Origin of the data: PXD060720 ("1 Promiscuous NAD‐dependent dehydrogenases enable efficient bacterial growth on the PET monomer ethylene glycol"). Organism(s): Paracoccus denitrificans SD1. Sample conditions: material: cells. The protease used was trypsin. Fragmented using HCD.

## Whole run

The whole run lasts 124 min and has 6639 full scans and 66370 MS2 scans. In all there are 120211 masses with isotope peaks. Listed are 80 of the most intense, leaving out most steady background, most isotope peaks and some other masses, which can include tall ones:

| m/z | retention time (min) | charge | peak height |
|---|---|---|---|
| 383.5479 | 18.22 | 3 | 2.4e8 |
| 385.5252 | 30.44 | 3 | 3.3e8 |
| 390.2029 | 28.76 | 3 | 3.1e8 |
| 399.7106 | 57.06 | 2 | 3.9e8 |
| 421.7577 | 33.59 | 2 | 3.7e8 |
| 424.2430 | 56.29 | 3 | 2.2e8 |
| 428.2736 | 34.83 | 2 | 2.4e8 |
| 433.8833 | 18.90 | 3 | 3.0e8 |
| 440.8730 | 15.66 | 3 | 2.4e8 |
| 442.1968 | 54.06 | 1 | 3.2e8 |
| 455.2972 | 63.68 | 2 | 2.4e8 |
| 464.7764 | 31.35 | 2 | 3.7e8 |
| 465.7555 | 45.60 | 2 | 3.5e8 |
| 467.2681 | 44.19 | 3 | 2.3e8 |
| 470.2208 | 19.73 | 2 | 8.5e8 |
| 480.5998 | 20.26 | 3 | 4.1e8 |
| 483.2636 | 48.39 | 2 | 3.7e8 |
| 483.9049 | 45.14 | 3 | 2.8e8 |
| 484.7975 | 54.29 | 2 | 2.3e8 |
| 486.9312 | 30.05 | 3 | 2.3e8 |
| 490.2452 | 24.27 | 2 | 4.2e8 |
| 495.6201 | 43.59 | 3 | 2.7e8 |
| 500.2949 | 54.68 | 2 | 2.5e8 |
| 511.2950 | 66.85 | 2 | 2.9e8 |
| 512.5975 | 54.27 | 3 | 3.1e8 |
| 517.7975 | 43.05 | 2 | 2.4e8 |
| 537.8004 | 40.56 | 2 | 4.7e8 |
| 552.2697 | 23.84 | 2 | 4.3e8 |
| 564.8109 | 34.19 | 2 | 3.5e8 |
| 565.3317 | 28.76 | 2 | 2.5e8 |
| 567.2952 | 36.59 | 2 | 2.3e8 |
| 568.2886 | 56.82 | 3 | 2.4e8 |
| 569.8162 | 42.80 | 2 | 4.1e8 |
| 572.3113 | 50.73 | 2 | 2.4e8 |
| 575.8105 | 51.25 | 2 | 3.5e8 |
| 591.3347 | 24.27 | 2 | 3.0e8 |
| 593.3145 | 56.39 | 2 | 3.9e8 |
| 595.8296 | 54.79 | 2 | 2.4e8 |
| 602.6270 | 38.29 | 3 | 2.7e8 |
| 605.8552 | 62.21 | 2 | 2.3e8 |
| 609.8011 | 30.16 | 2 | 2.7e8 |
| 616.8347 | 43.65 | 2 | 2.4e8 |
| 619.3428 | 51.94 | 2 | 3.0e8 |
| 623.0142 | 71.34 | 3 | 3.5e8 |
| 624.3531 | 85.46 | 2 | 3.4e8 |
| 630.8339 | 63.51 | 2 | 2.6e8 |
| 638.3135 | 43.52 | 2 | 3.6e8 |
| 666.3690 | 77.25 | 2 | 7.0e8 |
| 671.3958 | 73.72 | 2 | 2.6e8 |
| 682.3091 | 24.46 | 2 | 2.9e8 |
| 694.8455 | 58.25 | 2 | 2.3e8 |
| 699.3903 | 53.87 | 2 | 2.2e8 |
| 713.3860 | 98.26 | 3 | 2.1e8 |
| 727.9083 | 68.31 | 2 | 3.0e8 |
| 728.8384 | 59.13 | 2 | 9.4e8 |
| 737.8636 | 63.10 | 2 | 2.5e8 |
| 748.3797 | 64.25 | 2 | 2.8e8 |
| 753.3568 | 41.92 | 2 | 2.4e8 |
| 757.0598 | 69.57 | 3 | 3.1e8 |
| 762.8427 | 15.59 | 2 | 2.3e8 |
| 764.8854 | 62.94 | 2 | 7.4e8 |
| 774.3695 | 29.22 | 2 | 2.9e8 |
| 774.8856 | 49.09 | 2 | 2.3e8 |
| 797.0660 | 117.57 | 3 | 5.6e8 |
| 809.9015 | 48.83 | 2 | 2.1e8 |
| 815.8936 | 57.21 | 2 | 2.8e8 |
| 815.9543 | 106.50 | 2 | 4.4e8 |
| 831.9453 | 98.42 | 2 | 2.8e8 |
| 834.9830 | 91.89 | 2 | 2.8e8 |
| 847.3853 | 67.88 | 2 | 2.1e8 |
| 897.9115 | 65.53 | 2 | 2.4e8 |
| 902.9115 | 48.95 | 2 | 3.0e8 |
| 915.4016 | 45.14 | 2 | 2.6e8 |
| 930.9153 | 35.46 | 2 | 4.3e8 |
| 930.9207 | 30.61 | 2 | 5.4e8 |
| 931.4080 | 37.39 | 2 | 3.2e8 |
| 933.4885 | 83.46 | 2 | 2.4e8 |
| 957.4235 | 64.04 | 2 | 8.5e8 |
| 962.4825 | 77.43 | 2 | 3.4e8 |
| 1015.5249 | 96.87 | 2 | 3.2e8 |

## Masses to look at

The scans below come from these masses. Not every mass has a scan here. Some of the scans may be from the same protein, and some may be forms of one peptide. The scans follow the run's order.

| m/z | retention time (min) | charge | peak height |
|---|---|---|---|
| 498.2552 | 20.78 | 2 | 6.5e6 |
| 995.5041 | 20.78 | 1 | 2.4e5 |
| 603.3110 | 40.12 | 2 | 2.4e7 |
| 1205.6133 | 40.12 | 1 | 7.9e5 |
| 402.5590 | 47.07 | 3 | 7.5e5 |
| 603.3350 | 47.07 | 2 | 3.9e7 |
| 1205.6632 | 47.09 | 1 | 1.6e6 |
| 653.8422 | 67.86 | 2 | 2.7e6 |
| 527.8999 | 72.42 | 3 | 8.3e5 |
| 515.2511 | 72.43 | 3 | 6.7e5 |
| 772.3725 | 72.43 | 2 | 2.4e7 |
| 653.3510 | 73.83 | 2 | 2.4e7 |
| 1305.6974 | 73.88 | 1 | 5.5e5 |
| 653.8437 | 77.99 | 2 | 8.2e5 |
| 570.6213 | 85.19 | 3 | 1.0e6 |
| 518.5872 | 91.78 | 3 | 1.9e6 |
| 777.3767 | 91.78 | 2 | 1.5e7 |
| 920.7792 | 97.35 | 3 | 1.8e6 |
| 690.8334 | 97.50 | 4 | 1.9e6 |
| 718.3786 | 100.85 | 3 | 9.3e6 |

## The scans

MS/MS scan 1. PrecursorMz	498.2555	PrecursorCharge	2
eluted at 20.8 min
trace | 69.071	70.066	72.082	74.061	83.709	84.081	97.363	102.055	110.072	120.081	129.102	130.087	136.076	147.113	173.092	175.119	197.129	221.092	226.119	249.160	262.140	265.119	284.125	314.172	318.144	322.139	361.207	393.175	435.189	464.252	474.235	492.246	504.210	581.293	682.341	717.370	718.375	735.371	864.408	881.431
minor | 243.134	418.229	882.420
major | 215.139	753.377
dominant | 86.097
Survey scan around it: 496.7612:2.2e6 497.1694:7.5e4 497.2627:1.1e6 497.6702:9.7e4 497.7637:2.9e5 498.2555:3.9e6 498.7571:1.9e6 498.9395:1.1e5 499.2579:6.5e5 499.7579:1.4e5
Suggested sequence: IEATYGVDK, 99%
Protein: Lytic murein transglycosylase (Pden_1653, A1B2K6)
What each peak is:
mz,ion
147.113,y1
262.140,y2
361.207,y3
418.229,y4
581.293,y5
682.341,y6
753.377,y7
882.420,y8
243.134,b2
314.172,b3
129.102,y1-H2O
130.087,y1-NH3
735.371,y7-H2O
864.408,y8-H2O
215.139,a2
173.092,internal AT
221.092,internal YG
265.119,internal TY
322.139,internal TYG
393.175,internal ATYG
435.189,internal YGVD
72.082,imm V
74.061,imm T
84.081,imm K-NH3
86.097,imm L/I
102.055,imm E
136.076,imm Y

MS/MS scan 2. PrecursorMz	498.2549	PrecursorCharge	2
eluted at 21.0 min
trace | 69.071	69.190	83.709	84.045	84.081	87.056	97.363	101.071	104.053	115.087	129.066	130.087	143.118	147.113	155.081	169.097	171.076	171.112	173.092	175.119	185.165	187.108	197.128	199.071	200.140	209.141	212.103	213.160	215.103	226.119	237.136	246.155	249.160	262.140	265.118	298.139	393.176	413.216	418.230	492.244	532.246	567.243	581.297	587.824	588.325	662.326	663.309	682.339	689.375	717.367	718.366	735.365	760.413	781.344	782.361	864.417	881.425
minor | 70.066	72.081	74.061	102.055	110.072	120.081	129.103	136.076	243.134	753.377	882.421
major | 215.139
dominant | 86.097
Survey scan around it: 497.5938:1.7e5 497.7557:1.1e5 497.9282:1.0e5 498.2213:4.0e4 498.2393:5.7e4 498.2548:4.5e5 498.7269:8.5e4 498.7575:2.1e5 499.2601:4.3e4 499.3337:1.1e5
Same precursor as scan 1 and at about the same time. The peaks in common include that scan's b2, y1, y2, y4, y5, y6, y7 and y8.
Suggested sequence: IEATYGVDK, 99%
Protein: Lytic murein transglycosylase (Pden_1653, A1B2K6)
What each peak is:
mz,ion
147.113,y1
262.140,y2
418.230,y4
581.297,y5
682.339,y6
753.377,y7
882.421,y8
243.134,b2
129.103,y1-H2O
130.087,y1-NH3
735.365,y7-H2O
864.417,y8-H2O
215.139,a2
155.081,internal AT-H2O
173.092,internal AT
187.108,internal VD-CO
215.103,internal VD
265.118,internal TY
393.176,internal ATYG
72.081,imm V
74.061,imm T
84.045,imm E-H2O
84.081,imm K-NH3
86.097,imm L/I
102.055,imm E
136.076,imm Y

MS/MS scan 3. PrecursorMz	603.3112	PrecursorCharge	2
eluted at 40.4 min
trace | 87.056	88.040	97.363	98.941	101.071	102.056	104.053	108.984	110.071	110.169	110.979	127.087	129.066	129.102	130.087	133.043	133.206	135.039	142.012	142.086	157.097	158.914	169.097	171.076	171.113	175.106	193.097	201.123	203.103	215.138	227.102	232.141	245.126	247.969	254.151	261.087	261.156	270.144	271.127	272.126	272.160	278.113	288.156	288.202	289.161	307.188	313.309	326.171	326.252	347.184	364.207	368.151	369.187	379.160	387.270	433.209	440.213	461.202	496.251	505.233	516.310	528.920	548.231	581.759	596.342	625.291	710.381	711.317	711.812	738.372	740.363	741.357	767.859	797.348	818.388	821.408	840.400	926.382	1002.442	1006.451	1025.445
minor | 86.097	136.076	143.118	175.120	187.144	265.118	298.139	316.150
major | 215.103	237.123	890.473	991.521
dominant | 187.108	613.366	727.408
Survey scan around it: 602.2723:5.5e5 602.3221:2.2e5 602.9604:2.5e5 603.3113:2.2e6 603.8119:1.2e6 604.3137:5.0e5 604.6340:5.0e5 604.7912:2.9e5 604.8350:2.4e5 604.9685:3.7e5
Suggested sequence: DVTYNPEVIR, 99%
Protein: Lytic murein transglycosylase (Pden_1653, A1B2K6)
What each peak is:
mz,ion
175.120,y1
288.202,y2
387.270,y3
516.310,y4
613.366,y5
307.188,y5++
727.408,y6
364.207,y6++
890.473,y7
991.521,y8
215.103,b2
316.150,b3
596.342,y5-NH3
710.381,y6-NH3
298.139,b3-H2O
461.202,b4-H2O
88.040,a1
187.108,a2
288.156,a3
201.123,internal VT
227.102,internal PE
237.123,internal TY-CO
265.118,internal TY
278.113,internal YN
326.171,internal PEV
379.160,internal TYN
440.213,internal NPEV
86.097,imm L/I
87.056,imm N
102.056,imm E
136.076,imm Y

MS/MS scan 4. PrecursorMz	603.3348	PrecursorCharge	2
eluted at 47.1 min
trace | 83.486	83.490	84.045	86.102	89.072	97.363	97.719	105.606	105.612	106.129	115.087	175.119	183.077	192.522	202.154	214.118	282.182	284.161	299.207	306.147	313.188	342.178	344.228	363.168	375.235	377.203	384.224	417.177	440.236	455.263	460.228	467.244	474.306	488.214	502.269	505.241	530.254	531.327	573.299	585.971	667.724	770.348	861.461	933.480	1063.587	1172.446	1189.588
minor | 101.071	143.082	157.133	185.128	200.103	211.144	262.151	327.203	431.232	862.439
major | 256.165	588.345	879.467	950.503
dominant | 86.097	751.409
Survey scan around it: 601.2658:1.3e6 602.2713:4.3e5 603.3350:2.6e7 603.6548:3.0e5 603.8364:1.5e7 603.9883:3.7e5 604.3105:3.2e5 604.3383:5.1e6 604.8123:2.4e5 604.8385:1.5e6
Suggested sequence: AALAQYGGVLSR, 99%
Protein: Lytic murein transglycosylase (Pden_1653, A1B2K6)
What each peak is:
mz,ion
175.119,y1
262.151,y2
375.235,y3
474.306,y4
531.327,y5
588.345,y6
751.409,y7
879.467,y8
440.236,y8++
950.503,y9
1063.587,y10
143.082,b2
256.165,b3
327.203,b4
455.263,b5
861.461,y8-H2O
862.439,y8-NH3
431.232,y8-H2O++
933.480,y9-NH3
467.244,y9-NH3++
115.087,a2
299.207,a4
157.133,internal AL-CO
185.128,internal AL
200.103,internal AQ
214.118,internal GGV
313.188,internal LAQ
363.168,internal AQY
384.224,internal ALAQ
84.045,imm Q-NH3
86.097,imm L/I
101.071,imm Q

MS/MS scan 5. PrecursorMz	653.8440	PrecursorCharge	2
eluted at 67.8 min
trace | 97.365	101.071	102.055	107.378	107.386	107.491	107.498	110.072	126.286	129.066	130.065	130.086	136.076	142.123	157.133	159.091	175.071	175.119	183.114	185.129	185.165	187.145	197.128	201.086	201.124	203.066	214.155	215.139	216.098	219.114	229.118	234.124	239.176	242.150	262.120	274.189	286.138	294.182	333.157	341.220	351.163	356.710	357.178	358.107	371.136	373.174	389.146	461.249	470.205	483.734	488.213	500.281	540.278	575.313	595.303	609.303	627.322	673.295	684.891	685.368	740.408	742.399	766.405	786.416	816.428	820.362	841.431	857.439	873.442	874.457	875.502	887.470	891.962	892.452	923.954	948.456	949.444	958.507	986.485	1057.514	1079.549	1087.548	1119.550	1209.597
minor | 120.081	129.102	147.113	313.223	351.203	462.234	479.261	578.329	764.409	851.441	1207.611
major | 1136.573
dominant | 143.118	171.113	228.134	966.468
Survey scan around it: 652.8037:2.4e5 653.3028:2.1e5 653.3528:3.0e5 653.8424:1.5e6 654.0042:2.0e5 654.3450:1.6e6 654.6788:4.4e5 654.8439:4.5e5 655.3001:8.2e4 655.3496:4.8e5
Suggested sequence: VAGLN(deam)SWVQGFK, 99%
Protein: Lytic murein transglycosylase (Pden_1653, A1B2K6)
What each peak is:
mz,ion
147.113,y1
294.182,y2
351.203,y3
479.261,y4
578.329,y5
764.409,y6
851.441,y7
966.468,y8
483.734,y8++
1079.549,y9
540.278,y9++
1136.573,y10
1207.611,y11
171.113,b2
228.134,b3
341.220,b4
129.102,y1-H2O
130.086,y1-NH3
461.249,y4-H2O
462.234,y4-NH3
948.456,y8-H2O
949.444,y8-NH3
1119.550,y10-NH3
595.303,y11-H2O++
143.118,a2
313.223,a4
129.066,internal AG
175.071,internal N(deam)S-CO
201.124,internal LN(deam)-CO
203.066,internal N(deam)S
229.118,internal LN(deam)
242.150,internal AGL
286.138,internal GLN(deam)
333.157,internal QGF
357.178,internal AGLN(deam)
371.136,internal N(deam)SW-H2O
373.174,internal GLN(deam)S
389.146,internal N(deam)SW
488.213,internal N(deam)SWV
101.071,imm Q
120.081,imm F
159.091,imm W

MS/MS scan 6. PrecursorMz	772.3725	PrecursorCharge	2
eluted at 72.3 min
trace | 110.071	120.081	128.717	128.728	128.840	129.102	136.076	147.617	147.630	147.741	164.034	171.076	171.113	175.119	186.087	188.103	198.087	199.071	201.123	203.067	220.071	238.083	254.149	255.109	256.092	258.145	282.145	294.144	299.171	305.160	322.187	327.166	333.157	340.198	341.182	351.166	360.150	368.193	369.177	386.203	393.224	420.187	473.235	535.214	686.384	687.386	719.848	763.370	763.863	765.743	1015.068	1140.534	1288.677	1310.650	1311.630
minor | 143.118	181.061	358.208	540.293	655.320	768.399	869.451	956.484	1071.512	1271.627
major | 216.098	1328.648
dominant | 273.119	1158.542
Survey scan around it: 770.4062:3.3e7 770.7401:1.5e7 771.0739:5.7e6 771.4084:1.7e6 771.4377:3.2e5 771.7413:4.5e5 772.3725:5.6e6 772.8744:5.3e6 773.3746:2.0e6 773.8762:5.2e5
Suggested sequence: SQGISDSTLDFAFR, 99%
Protein: Lytic murein transglycosylase (Pden_1653, A1B2K6)
What each peak is:
mz,ion
175.119,y1
322.187,y2
393.224,y3
540.293,y4
655.320,y5
768.399,y6
869.451,y7
956.484,y8
1071.512,y9
1158.542,y10
1271.627,y11
1328.648,y12
216.098,b2
273.119,b3
386.203,b4
473.235,b5
305.160,y2-NH3
1140.534,y10-H2O
1311.630,y12-NH3
719.848,y13-H2O++
198.087,b2-H2O
199.071,b2-NH3
255.109,b3-H2O
256.092,b3-NH3
368.193,b4-H2O
369.177,b4-NH3
188.103,a2
358.208,a4
763.370,parent-H2O++
763.863,parent-NH3++
143.118,internal GI-CO
171.113,internal GI
186.087,internal QG
201.123,internal IS
203.067,internal SD
258.145,internal GIS
299.171,internal QGI
120.081,imm F

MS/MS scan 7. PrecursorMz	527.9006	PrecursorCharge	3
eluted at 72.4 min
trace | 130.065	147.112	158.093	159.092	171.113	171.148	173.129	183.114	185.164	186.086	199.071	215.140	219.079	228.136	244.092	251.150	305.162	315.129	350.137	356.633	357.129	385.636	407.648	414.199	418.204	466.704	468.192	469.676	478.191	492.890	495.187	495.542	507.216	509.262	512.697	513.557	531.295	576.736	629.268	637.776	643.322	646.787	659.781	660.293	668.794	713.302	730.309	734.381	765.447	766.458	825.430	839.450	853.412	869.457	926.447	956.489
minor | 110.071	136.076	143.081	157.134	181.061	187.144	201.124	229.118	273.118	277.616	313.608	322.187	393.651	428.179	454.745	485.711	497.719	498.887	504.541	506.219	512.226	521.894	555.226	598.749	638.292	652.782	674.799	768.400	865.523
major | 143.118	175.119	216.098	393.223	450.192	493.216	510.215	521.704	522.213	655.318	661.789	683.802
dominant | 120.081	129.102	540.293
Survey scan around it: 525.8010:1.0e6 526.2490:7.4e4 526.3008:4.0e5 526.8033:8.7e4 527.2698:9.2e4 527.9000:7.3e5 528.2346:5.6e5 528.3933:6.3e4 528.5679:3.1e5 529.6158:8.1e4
Compared with scan 6, this peptide measures about 37.95 Da heavier. The peaks in common include scan 6's y1, y2, y3, y4, y5, y6, y7 and y8.
Suggested sequence: SQGISDSTLDFAFR, carrying a calcium ion in place of two protons (+37.947 Da) at an undetermined site, 90%
Protein: Lytic murein transglycosylase (Pden_1653, A1B2K6)
What each peak is:
mz,ion
175.119,y1
322.187,y2
393.223,y3
540.293,y4
655.318,y5
768.400,y6
869.457,y7
956.489,y8
555.226,y9++
598.749,y10++
683.802,y12++
498.887,y13+++
216.098,b2
273.118,b3
158.093,y1-NH3
305.162,y2-NH3
638.292,y5-NH3
646.787,y11-NH3++
674.799,y12-H2O++
199.071,b2-NH3
521.894,parent-H2O+++
120.081,imm F

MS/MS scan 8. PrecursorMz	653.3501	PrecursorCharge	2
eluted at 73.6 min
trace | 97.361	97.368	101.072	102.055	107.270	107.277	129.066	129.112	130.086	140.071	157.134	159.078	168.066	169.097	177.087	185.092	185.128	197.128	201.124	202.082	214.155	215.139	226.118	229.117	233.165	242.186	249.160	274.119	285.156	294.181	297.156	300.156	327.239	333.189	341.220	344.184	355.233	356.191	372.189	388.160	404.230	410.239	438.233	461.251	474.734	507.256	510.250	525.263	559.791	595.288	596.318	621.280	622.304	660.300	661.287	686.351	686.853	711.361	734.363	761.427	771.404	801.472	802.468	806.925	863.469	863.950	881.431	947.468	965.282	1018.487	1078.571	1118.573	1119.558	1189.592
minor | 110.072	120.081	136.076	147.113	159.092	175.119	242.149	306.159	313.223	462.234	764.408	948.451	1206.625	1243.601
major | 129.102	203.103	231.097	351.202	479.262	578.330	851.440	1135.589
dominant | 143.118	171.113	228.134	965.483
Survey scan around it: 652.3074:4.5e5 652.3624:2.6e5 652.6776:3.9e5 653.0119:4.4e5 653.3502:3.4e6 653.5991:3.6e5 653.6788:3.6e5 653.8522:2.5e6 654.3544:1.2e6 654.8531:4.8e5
Compared with scan 5, this peptide measures about 0.99 Da lighter. The peaks in common include scan 5's b4, y1, y2, y3, y4, y5, y6 and y7. Moved by the same mass: scan 5's y8 to 965.483, y9 to 1078.571, y10 to 1135.589, y11 to 1206.625.
Suggested sequence: VAGLNSWVQGFK, 99%
Protein: Lytic murein transglycosylase (Pden_1653, A1B2K6)
What each peak is:
mz,ion
147.113,y1
294.181,y2
351.202,y3
479.262,y4
578.330,y5
764.408,y6
851.440,y7
965.483,y8
1078.571,y9
1135.589,y10
1206.625,y11
171.113,b2
228.134,b3
341.220,b4
129.102,y1-H2O
130.086,y1-NH3
461.251,y4-H2O
462.234,y4-NH3
947.468,y8-H2O
948.451,y8-NH3
474.734,y8-NH3++
1118.573,y10-NH3
1189.592,y11-NH3
438.233,b5-NH3
525.263,b6-NH3
143.118,a2
313.223,a4
129.066,internal AG
202.082,internal NS
242.149,internal AGL
274.119,internal SW
285.156,internal GLN
356.191,internal AGLN
372.189,internal GLNS
388.160,internal NSW
101.072,imm Q
120.081,imm F
159.092,imm W

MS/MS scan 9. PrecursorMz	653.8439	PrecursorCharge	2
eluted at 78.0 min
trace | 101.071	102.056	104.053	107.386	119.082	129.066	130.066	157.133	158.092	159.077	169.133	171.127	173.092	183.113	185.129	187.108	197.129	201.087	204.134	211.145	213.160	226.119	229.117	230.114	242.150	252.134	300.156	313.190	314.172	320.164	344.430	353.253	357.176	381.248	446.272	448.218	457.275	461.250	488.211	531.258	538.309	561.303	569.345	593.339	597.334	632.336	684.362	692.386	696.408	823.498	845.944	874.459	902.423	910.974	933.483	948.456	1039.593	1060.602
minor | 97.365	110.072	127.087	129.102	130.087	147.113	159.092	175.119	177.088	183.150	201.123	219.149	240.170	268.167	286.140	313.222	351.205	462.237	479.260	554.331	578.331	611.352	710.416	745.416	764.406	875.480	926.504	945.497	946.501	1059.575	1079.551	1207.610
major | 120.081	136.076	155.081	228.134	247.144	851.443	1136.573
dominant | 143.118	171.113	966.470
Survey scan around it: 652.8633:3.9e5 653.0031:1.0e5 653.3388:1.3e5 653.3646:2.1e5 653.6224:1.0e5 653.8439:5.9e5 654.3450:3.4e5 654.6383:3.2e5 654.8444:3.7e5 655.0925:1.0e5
Same precursor as scan 5, but 10 min later. Shared peaks include scan 5's y4, y5, y6, y7, y8, y9, y10 and y11.
Suggested sequence: VAGLN(deam)SWVQGFK, 99%
Protein: Lytic murein transglycosylase (Pden_1653, A1B2K6)
What each peak is:
mz,ion
147.113,y1
351.205,y3
479.260,y4
578.331,y5
764.406,y6
851.443,y7
966.470,y8
1079.551,y9
1136.573,y10
1207.610,y11
171.113,b2
228.134,b3
129.102,y1-H2O
130.087,y1-NH3
461.250,y4-H2O
462.237,y4-NH3
561.303,y5-NH3
948.456,y8-H2O
143.118,a2
129.066,internal AG
201.123,internal LN(deam)-CO
229.117,internal LN(deam)
242.150,internal AGL
286.140,internal GLN(deam)
357.176,internal AGLN(deam)
488.211,internal N(deam)SWV
101.071,imm Q
120.081,imm F
159.092,imm W

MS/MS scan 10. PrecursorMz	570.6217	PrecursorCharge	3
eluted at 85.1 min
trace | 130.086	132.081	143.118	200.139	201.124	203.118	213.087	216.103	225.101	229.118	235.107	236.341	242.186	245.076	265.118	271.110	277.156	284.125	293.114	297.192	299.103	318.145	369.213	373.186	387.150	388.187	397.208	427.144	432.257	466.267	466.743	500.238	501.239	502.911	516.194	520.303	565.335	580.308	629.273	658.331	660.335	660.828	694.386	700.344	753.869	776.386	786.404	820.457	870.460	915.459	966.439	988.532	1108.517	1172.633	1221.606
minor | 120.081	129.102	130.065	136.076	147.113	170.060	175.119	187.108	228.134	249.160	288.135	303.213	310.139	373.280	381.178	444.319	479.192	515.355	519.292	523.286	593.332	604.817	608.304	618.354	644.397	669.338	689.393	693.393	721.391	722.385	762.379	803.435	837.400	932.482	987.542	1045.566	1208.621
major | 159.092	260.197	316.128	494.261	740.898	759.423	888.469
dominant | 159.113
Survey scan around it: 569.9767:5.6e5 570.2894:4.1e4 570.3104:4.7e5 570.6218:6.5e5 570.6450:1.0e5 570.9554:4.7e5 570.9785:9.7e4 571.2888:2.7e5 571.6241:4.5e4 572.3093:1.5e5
Suggested sequence: SVWEYLENAVSEKR, 99%
Protein: Lytic murein transglycosylase (Pden_1653, A1B2K6)
What each peak is:
mz,ion
175.119,y1
303.213,y2
432.257,y3
519.292,y4
618.354,y5
689.393,y6
803.435,y7
932.482,y8
466.743,y8++
1045.566,y9
523.286,y9++
1208.621,y10
604.817,y10++
669.338,y11++
762.379,y12++
187.108,b2
373.186,b3
786.404,y7-NH3
915.459,y8-NH3
660.335,y11-H2O++
660.828,y11-NH3++
753.869,y12-NH3++
159.113,a2
479.192,internal WEY
136.076,imm Y
159.092,imm W
Apparently also in the isolation window: GGLPPDALVEDEAAILK, 3+, precursor 569.98. Ions: y1 147.113, b3 228.134, y2 260.197, y3 373.280, y4 444.319, y5 515.355, b7 608.304, y6 644.397, b8 721.391, y7 759.423, b9 820.457, y8 888.469, y9 987.542

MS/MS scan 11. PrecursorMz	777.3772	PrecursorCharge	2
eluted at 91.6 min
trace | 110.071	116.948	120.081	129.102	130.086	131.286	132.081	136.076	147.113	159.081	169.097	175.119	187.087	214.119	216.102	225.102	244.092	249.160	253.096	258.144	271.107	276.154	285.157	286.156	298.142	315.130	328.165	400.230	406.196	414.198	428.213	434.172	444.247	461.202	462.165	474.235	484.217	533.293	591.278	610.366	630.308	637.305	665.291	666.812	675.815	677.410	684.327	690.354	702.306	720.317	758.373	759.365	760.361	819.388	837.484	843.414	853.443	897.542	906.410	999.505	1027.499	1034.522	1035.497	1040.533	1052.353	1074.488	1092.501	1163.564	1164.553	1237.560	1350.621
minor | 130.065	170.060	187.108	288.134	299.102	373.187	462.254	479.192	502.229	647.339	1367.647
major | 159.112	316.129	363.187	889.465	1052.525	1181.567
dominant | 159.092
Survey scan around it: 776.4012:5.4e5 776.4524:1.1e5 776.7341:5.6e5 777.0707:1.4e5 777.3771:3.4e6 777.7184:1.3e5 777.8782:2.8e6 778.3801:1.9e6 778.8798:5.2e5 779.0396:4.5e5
Relative to scan 10, the neutral mass is about 156.10 Da lighter. Shared peaks include that scan's b2 and b3. Moved by the same mass: that scan's y2 to 147.113 (y1 here), y3 to 276.154 (y2 here), y4 to 363.187 (y3 here), y5 to 462.254 (y4 here), y6 to 533.293 (y5 here).
Suggested sequence: SVWEYLENAVSEK, 99%
Protein: Lytic murein transglycosylase (Pden_1653, A1B2K6)
What each peak is:
mz,ion
147.113,y1
276.154,y2
363.187,y3
462.254,y4
533.293,y5
647.339,y6
889.465,y8
1052.525,y9
1181.567,y10
1367.647,y11
684.327,y11++
187.108,b2
373.187,b3
502.229,b4
665.291,b5
1092.501,b9
129.102,y1-H2O
130.086,y1-NH3
258.144,y2-H2O
444.247,y4-H2O
630.308,y6-NH3
758.373,y7-H2O
1034.522,y9-H2O
1035.497,y9-NH3
1163.564,y10-H2O
1350.621,y11-NH3
675.815,y11-NH3++
169.097,b2-H2O
484.217,b4-H2O
760.361,b6-H2O
1074.488,b9-H2O
159.112,a2
474.235,a4
244.092,internal EN
285.157,internal NAV
286.156,internal VW
288.134,internal WE-CO
315.130,internal ENA
316.129,internal WE
406.196,internal EYL
414.198,internal ENAV
428.213,internal LENA
479.192,internal WEY
136.076,imm Y
159.092,imm W

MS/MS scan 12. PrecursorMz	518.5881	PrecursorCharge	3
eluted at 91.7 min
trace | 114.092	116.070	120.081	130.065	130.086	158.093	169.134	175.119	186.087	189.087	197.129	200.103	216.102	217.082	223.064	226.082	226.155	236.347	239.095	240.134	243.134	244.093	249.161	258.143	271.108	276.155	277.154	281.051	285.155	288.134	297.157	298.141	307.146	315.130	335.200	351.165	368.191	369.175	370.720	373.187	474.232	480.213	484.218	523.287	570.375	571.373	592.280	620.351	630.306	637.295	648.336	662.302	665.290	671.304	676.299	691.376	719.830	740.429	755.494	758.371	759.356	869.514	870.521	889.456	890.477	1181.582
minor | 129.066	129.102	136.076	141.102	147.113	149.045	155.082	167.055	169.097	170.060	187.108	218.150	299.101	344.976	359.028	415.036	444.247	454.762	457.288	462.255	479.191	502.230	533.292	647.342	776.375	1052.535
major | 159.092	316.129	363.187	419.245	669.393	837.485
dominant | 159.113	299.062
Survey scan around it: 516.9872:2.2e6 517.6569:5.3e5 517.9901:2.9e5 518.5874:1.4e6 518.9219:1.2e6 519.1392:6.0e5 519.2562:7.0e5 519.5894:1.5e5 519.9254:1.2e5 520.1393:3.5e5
The same neutral mass as scan 11, in a different charge state and at about the same time. The peaks in common include that scan's b5, y1, y2, y3, y4, y5, y8 and y9.
Suggested sequence: SVWEYLENAVSEK, 99%
Protein: Lytic murein transglycosylase (Pden_1653, A1B2K6)
What each peak is:
mz,ion
147.113,y1
276.155,y2
363.187,y3
462.255,y4
533.292,y5
776.375,y7
889.456,y8
1052.535,y9
187.108,b2
373.187,b3
502.230,b4
665.290,b5
129.102,y1-H2O
130.086,y1-NH3
258.143,y2-H2O
444.247,y4-H2O
630.306,y6-NH3
758.371,y7-H2O
759.356,y7-NH3
169.097,b2-H2O
484.218,b4-H2O
159.113,a2
474.232,a4
637.295,a5
158.093,internal NA-CO
186.087,internal NA
189.087,internal SE-CO
217.082,internal SE
226.082,internal EN-H2O
243.134,internal LE
244.093,internal EN
249.161,internal YL-CO
277.154,internal YL
285.155,internal NAV
288.134,internal WE-CO
315.130,internal ENA
316.129,internal WE
479.191,internal WEY
592.280,internal WEYL
136.076,imm Y
159.092,imm W

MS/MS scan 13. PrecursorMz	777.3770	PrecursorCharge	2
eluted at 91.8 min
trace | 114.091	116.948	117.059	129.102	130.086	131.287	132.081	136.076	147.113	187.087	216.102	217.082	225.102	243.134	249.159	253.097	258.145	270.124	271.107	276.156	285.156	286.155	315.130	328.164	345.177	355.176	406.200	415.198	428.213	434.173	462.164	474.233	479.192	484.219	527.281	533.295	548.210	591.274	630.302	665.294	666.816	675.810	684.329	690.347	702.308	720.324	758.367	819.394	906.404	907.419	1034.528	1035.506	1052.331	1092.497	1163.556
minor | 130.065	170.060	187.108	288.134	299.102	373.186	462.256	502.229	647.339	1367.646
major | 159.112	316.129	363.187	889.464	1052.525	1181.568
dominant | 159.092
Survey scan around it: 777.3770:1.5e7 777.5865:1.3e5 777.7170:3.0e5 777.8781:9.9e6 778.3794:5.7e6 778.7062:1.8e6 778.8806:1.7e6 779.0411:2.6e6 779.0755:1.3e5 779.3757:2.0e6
Same precursor as scan 11 and at about the same time. Recurring here: that scan's y4, y5, y6, y8, y9, y10, y11 and y11++.
Suggested sequence: SVWEYLENAVSEK, 99%
Protein: Lytic murein transglycosylase (Pden_1653, A1B2K6)
What each peak is:
mz,ion
147.113,y1
276.156,y2
363.187,y3
462.256,y4
533.295,y5
647.339,y6
889.464,y8
1052.525,y9
1181.568,y10
1367.646,y11
684.329,y11++
187.108,b2
373.186,b3
502.229,b4
665.294,b5
907.419,b7
1092.497,b9
129.102,y1-H2O
130.086,y1-NH3
258.145,y2-H2O
345.177,y3-H2O
758.367,y7-H2O
1035.506,y9-NH3
1163.556,y10-H2O
675.810,y11-NH3++
355.176,b3-H2O
484.219,b4-H2O
159.112,a2
474.233,a4
217.082,internal SE
243.134,internal LE
285.156,internal NAV
286.155,internal VW
288.134,internal WE-CO
315.130,internal ENA
316.129,internal WE
406.200,internal EYL
415.198,internal VWE
428.213,internal LENA
479.192,internal WEY
136.076,imm Y
159.092,imm W

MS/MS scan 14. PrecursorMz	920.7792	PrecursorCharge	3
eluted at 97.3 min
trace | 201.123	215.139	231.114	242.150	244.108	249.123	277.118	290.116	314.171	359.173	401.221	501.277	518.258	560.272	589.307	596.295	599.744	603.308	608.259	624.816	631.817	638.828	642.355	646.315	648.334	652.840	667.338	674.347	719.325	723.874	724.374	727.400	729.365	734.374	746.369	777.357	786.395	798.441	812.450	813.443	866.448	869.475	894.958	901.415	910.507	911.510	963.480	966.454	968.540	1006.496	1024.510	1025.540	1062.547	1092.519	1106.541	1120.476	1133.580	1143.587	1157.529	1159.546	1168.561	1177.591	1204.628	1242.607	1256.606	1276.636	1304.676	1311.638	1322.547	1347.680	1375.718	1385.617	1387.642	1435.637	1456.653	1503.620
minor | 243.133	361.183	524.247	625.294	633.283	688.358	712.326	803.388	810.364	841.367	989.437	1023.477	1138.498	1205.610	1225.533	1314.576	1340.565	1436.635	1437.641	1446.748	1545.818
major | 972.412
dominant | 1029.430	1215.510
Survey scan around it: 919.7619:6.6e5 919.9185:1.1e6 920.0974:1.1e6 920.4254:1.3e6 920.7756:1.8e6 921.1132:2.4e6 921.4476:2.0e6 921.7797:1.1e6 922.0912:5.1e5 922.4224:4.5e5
Suggested sequence: IEATYGVDKEVVAAVWGMESTYGER, 99%
Protein: Lytic murein transglycosylase (Pden_1653, A1B2K6)
What each peak is:
mz,ion
361.183,y3
524.247,y4
625.294,y5
712.326,y6
841.367,y7
972.412,y8
1029.430,y9
1215.510,y10
608.259,y10++
1314.576,y11
1385.617,y12
1456.653,y13
243.133,b2
314.171,b3
734.374,b7
1106.541,b10
1205.610,b11
603.308,b11++
1304.676,b12
652.840,b12++
1375.718,b13
688.358,b13++
1446.748,b14
723.874,b14++
1545.818,b15
866.448,b16++
894.958,b17++
599.744,y10-NH3++
560.272,b5-H2O
215.139,a2
242.150,internal VAA
244.108,internal WG
724.374,b14++ 13C

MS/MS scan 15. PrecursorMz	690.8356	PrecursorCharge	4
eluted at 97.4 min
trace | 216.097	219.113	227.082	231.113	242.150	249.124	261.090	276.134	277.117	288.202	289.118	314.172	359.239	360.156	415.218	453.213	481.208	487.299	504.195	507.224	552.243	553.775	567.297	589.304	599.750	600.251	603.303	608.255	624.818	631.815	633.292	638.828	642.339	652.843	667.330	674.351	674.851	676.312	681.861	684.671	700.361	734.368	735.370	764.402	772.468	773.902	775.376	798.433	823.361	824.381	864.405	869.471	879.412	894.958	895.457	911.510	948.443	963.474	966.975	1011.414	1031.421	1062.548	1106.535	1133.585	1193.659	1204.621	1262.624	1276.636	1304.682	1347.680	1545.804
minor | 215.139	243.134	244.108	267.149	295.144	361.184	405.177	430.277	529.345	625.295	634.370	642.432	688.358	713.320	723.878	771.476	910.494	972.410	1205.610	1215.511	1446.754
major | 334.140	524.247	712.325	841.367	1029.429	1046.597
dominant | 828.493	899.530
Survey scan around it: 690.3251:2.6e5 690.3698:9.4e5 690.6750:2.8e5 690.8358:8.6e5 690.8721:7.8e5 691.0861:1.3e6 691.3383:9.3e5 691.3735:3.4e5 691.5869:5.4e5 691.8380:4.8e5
Same neutral mass as scan 14, in a different charge state and at about the same time. Shared peaks include scan 14's y4, y5, y6, y7, y8, y9, y10 and y10++.
Suggested sequence: IEATYGVDKEVVAAVWGMESTYGER, 99%
Protein: Lytic murein transglycosylase (Pden_1653, A1B2K6)
What each peak is:
mz,ion
361.184,y3
524.247,y4
625.295,y5
712.325,y6
841.367,y7
972.410,y8
1029.429,y9
1215.511,y10
608.255,y10++
676.312,y18+++
243.134,b2
314.172,b3
415.218,b4
734.368,b7
1106.535,b10
553.775,b10++
1205.610,b11
603.303,b11++
1304.682,b12
652.843,b12++
688.358,b13++
1446.754,b14
723.878,b14++
1545.804,b15
894.958,b17++
507.224,y4-NH3
823.361,y7-H2O
1011.414,y9-H2O
599.750,y10-NH3++
764.402,b15-H2O++
215.139,a2
242.150,internal VAA
244.108,internal WG
261.090,internal ME
600.251,y10-NH3++ 13C
895.457,b17++ 13C
Apparently also in the isolation window: GEFFAGELVAALR, 2+, precursor 690.37. Ions: y2 288.202, b3 334.140, y3 359.239, y4 430.277, b4 481.208, y5 529.345, b5 552.243, y6 642.432, y7 771.476, y8 828.493, y9 899.530, y10 1046.597, y11 1193.659

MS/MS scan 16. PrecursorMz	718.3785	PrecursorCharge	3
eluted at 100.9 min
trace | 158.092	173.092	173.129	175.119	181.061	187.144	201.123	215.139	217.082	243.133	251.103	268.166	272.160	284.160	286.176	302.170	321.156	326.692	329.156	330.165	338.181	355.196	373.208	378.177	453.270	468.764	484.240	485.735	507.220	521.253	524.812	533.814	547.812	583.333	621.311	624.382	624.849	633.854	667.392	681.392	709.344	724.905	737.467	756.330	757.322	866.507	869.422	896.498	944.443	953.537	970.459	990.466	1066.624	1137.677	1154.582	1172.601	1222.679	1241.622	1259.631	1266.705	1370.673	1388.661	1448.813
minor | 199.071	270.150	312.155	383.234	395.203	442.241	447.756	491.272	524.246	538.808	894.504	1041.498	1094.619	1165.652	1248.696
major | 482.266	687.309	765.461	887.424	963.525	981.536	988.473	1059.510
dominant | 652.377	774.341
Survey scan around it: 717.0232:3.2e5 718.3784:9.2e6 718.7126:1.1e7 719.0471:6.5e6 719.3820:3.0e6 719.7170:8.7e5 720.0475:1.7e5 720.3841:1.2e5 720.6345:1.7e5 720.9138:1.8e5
Suggested sequence: RGDLPLIESLATLSYEGYR, 99%
Protein: Lytic murein transglycosylase (Pden_1653, A1B2K6)
What each peak is:
mz,ion
175.119,y1
338.181,y2
395.203,y3
524.246,y4
687.309,y5
774.341,y6
887.424,y7
988.473,y8
1059.510,y9
1172.601,y10
1259.631,y11
1388.661,y12
329.156,b3
442.241,b4
270.150,b5++
652.377,b6
326.692,b6++
765.461,b7
383.234,b7++
894.504,b8
447.756,b8++
981.536,b9
491.272,b9++
1094.619,b10
547.812,b10++
1165.652,b11
583.333,b11++
1266.705,b12
633.854,b12++
158.092,y1-NH3
321.156,y2-NH3
378.177,y3-NH3
507.220,y4-NH3
756.330,y6-H2O
757.322,y6-NH3
869.422,y7-H2O
970.459,y8-H2O
485.735,y8-H2O++
1041.498,y9-H2O
521.253,y9-H2O++
1154.582,y10-H2O
1241.622,y11-H2O
621.311,y11-H2O++
963.525,b9-H2O
482.266,b9-H2O++
538.808,b10-H2O++
1248.696,b12-H2O
624.849,b12-H2O++
681.392,b13-H2O++
1448.813,b14-H2O
724.905,b14-H2O++
624.382,a6
737.467,a7
866.507,a8
953.537,a9
1066.624,a10
173.092,internal AT
173.129,internal SL-CO
187.144,internal TL-CO
199.071,internal ES-H2O
201.123,internal SL
215.139,internal TL
217.082,internal ES
243.133,internal IE
251.103,internal SY
268.166,internal LAT-H2O
272.160,internal SLA
284.160,internal TLS-H2O
286.176,internal LAT
302.170,internal TLS
312.155,internal IES-H2O
330.165,internal IES
373.208,internal SLAT
453.270,internal PLIE

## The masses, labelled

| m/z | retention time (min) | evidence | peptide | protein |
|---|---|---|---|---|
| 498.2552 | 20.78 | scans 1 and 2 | IEATYGVDK | Lytic murein transglycosylase (A1B2K6) |
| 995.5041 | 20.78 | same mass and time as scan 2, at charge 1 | IEATYGVDK | Lytic murein transglycosylase (A1B2K6) |
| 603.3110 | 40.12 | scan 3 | DVTYNPEVIR | Lytic murein transglycosylase (A1B2K6) |
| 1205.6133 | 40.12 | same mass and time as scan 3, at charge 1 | DVTYNPEVIR | Lytic murein transglycosylase (A1B2K6) |
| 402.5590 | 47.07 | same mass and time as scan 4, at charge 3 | AALAQYGGVLSR | Lytic murein transglycosylase (A1B2K6) |
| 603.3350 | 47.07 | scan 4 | AALAQYGGVLSR | Lytic murein transglycosylase (A1B2K6) |
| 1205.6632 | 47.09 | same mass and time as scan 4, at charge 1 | AALAQYGGVLSR | Lytic murein transglycosylase (A1B2K6) |
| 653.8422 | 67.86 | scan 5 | VAGLN(deam)SWVQGFK | Lytic murein transglycosylase (A1B2K6) |
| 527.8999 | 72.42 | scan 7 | SQGISDSTLDFAFR with a calcium ion in place of two protons (+37.947 Da); the site is not settled | Lytic murein transglycosylase (A1B2K6) |
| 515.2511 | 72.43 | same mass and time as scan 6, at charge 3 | SQGISDSTLDFAFR | Lytic murein transglycosylase (A1B2K6) |
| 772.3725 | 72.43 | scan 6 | SQGISDSTLDFAFR | Lytic murein transglycosylase (A1B2K6) |
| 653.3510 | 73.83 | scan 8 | VAGLNSWVQGFK | Lytic murein transglycosylase (A1B2K6) |
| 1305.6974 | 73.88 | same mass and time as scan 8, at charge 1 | VAGLNSWVQGFK | Lytic murein transglycosylase (A1B2K6) |
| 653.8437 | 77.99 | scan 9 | VAGLN(deam)SWVQGFK | Lytic murein transglycosylase (A1B2K6) |
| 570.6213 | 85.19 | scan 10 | SVWEYLENAVSEKR | Lytic murein transglycosylase (A1B2K6) |
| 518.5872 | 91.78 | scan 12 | SVWEYLENAVSEK | Lytic murein transglycosylase (A1B2K6) |
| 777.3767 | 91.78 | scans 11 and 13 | SVWEYLENAVSEK | Lytic murein transglycosylase (A1B2K6) |
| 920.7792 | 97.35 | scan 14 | IEATYGVDKEVVAAVWGMESTYGER | Lytic murein transglycosylase (A1B2K6) |
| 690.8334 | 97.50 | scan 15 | IEATYGVDKEVVAAVWGMESTYGER | Lytic murein transglycosylase (A1B2K6) |
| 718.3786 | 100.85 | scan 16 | RGDLPLIESLATLSYEGYR | Lytic murein transglycosylase (A1B2K6) |

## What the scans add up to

- Scans 1, 2, 3, 4, 5, 6, 7, 8, 9, 10, 11, 12, 13, 14, 15 and 16: 9 peptides of Lytic murein transglycosylase (Pden_1653, A1B2K6). These scans cover residues 50-61, 66-89, 100-113 and 119-174 of its 424 residues.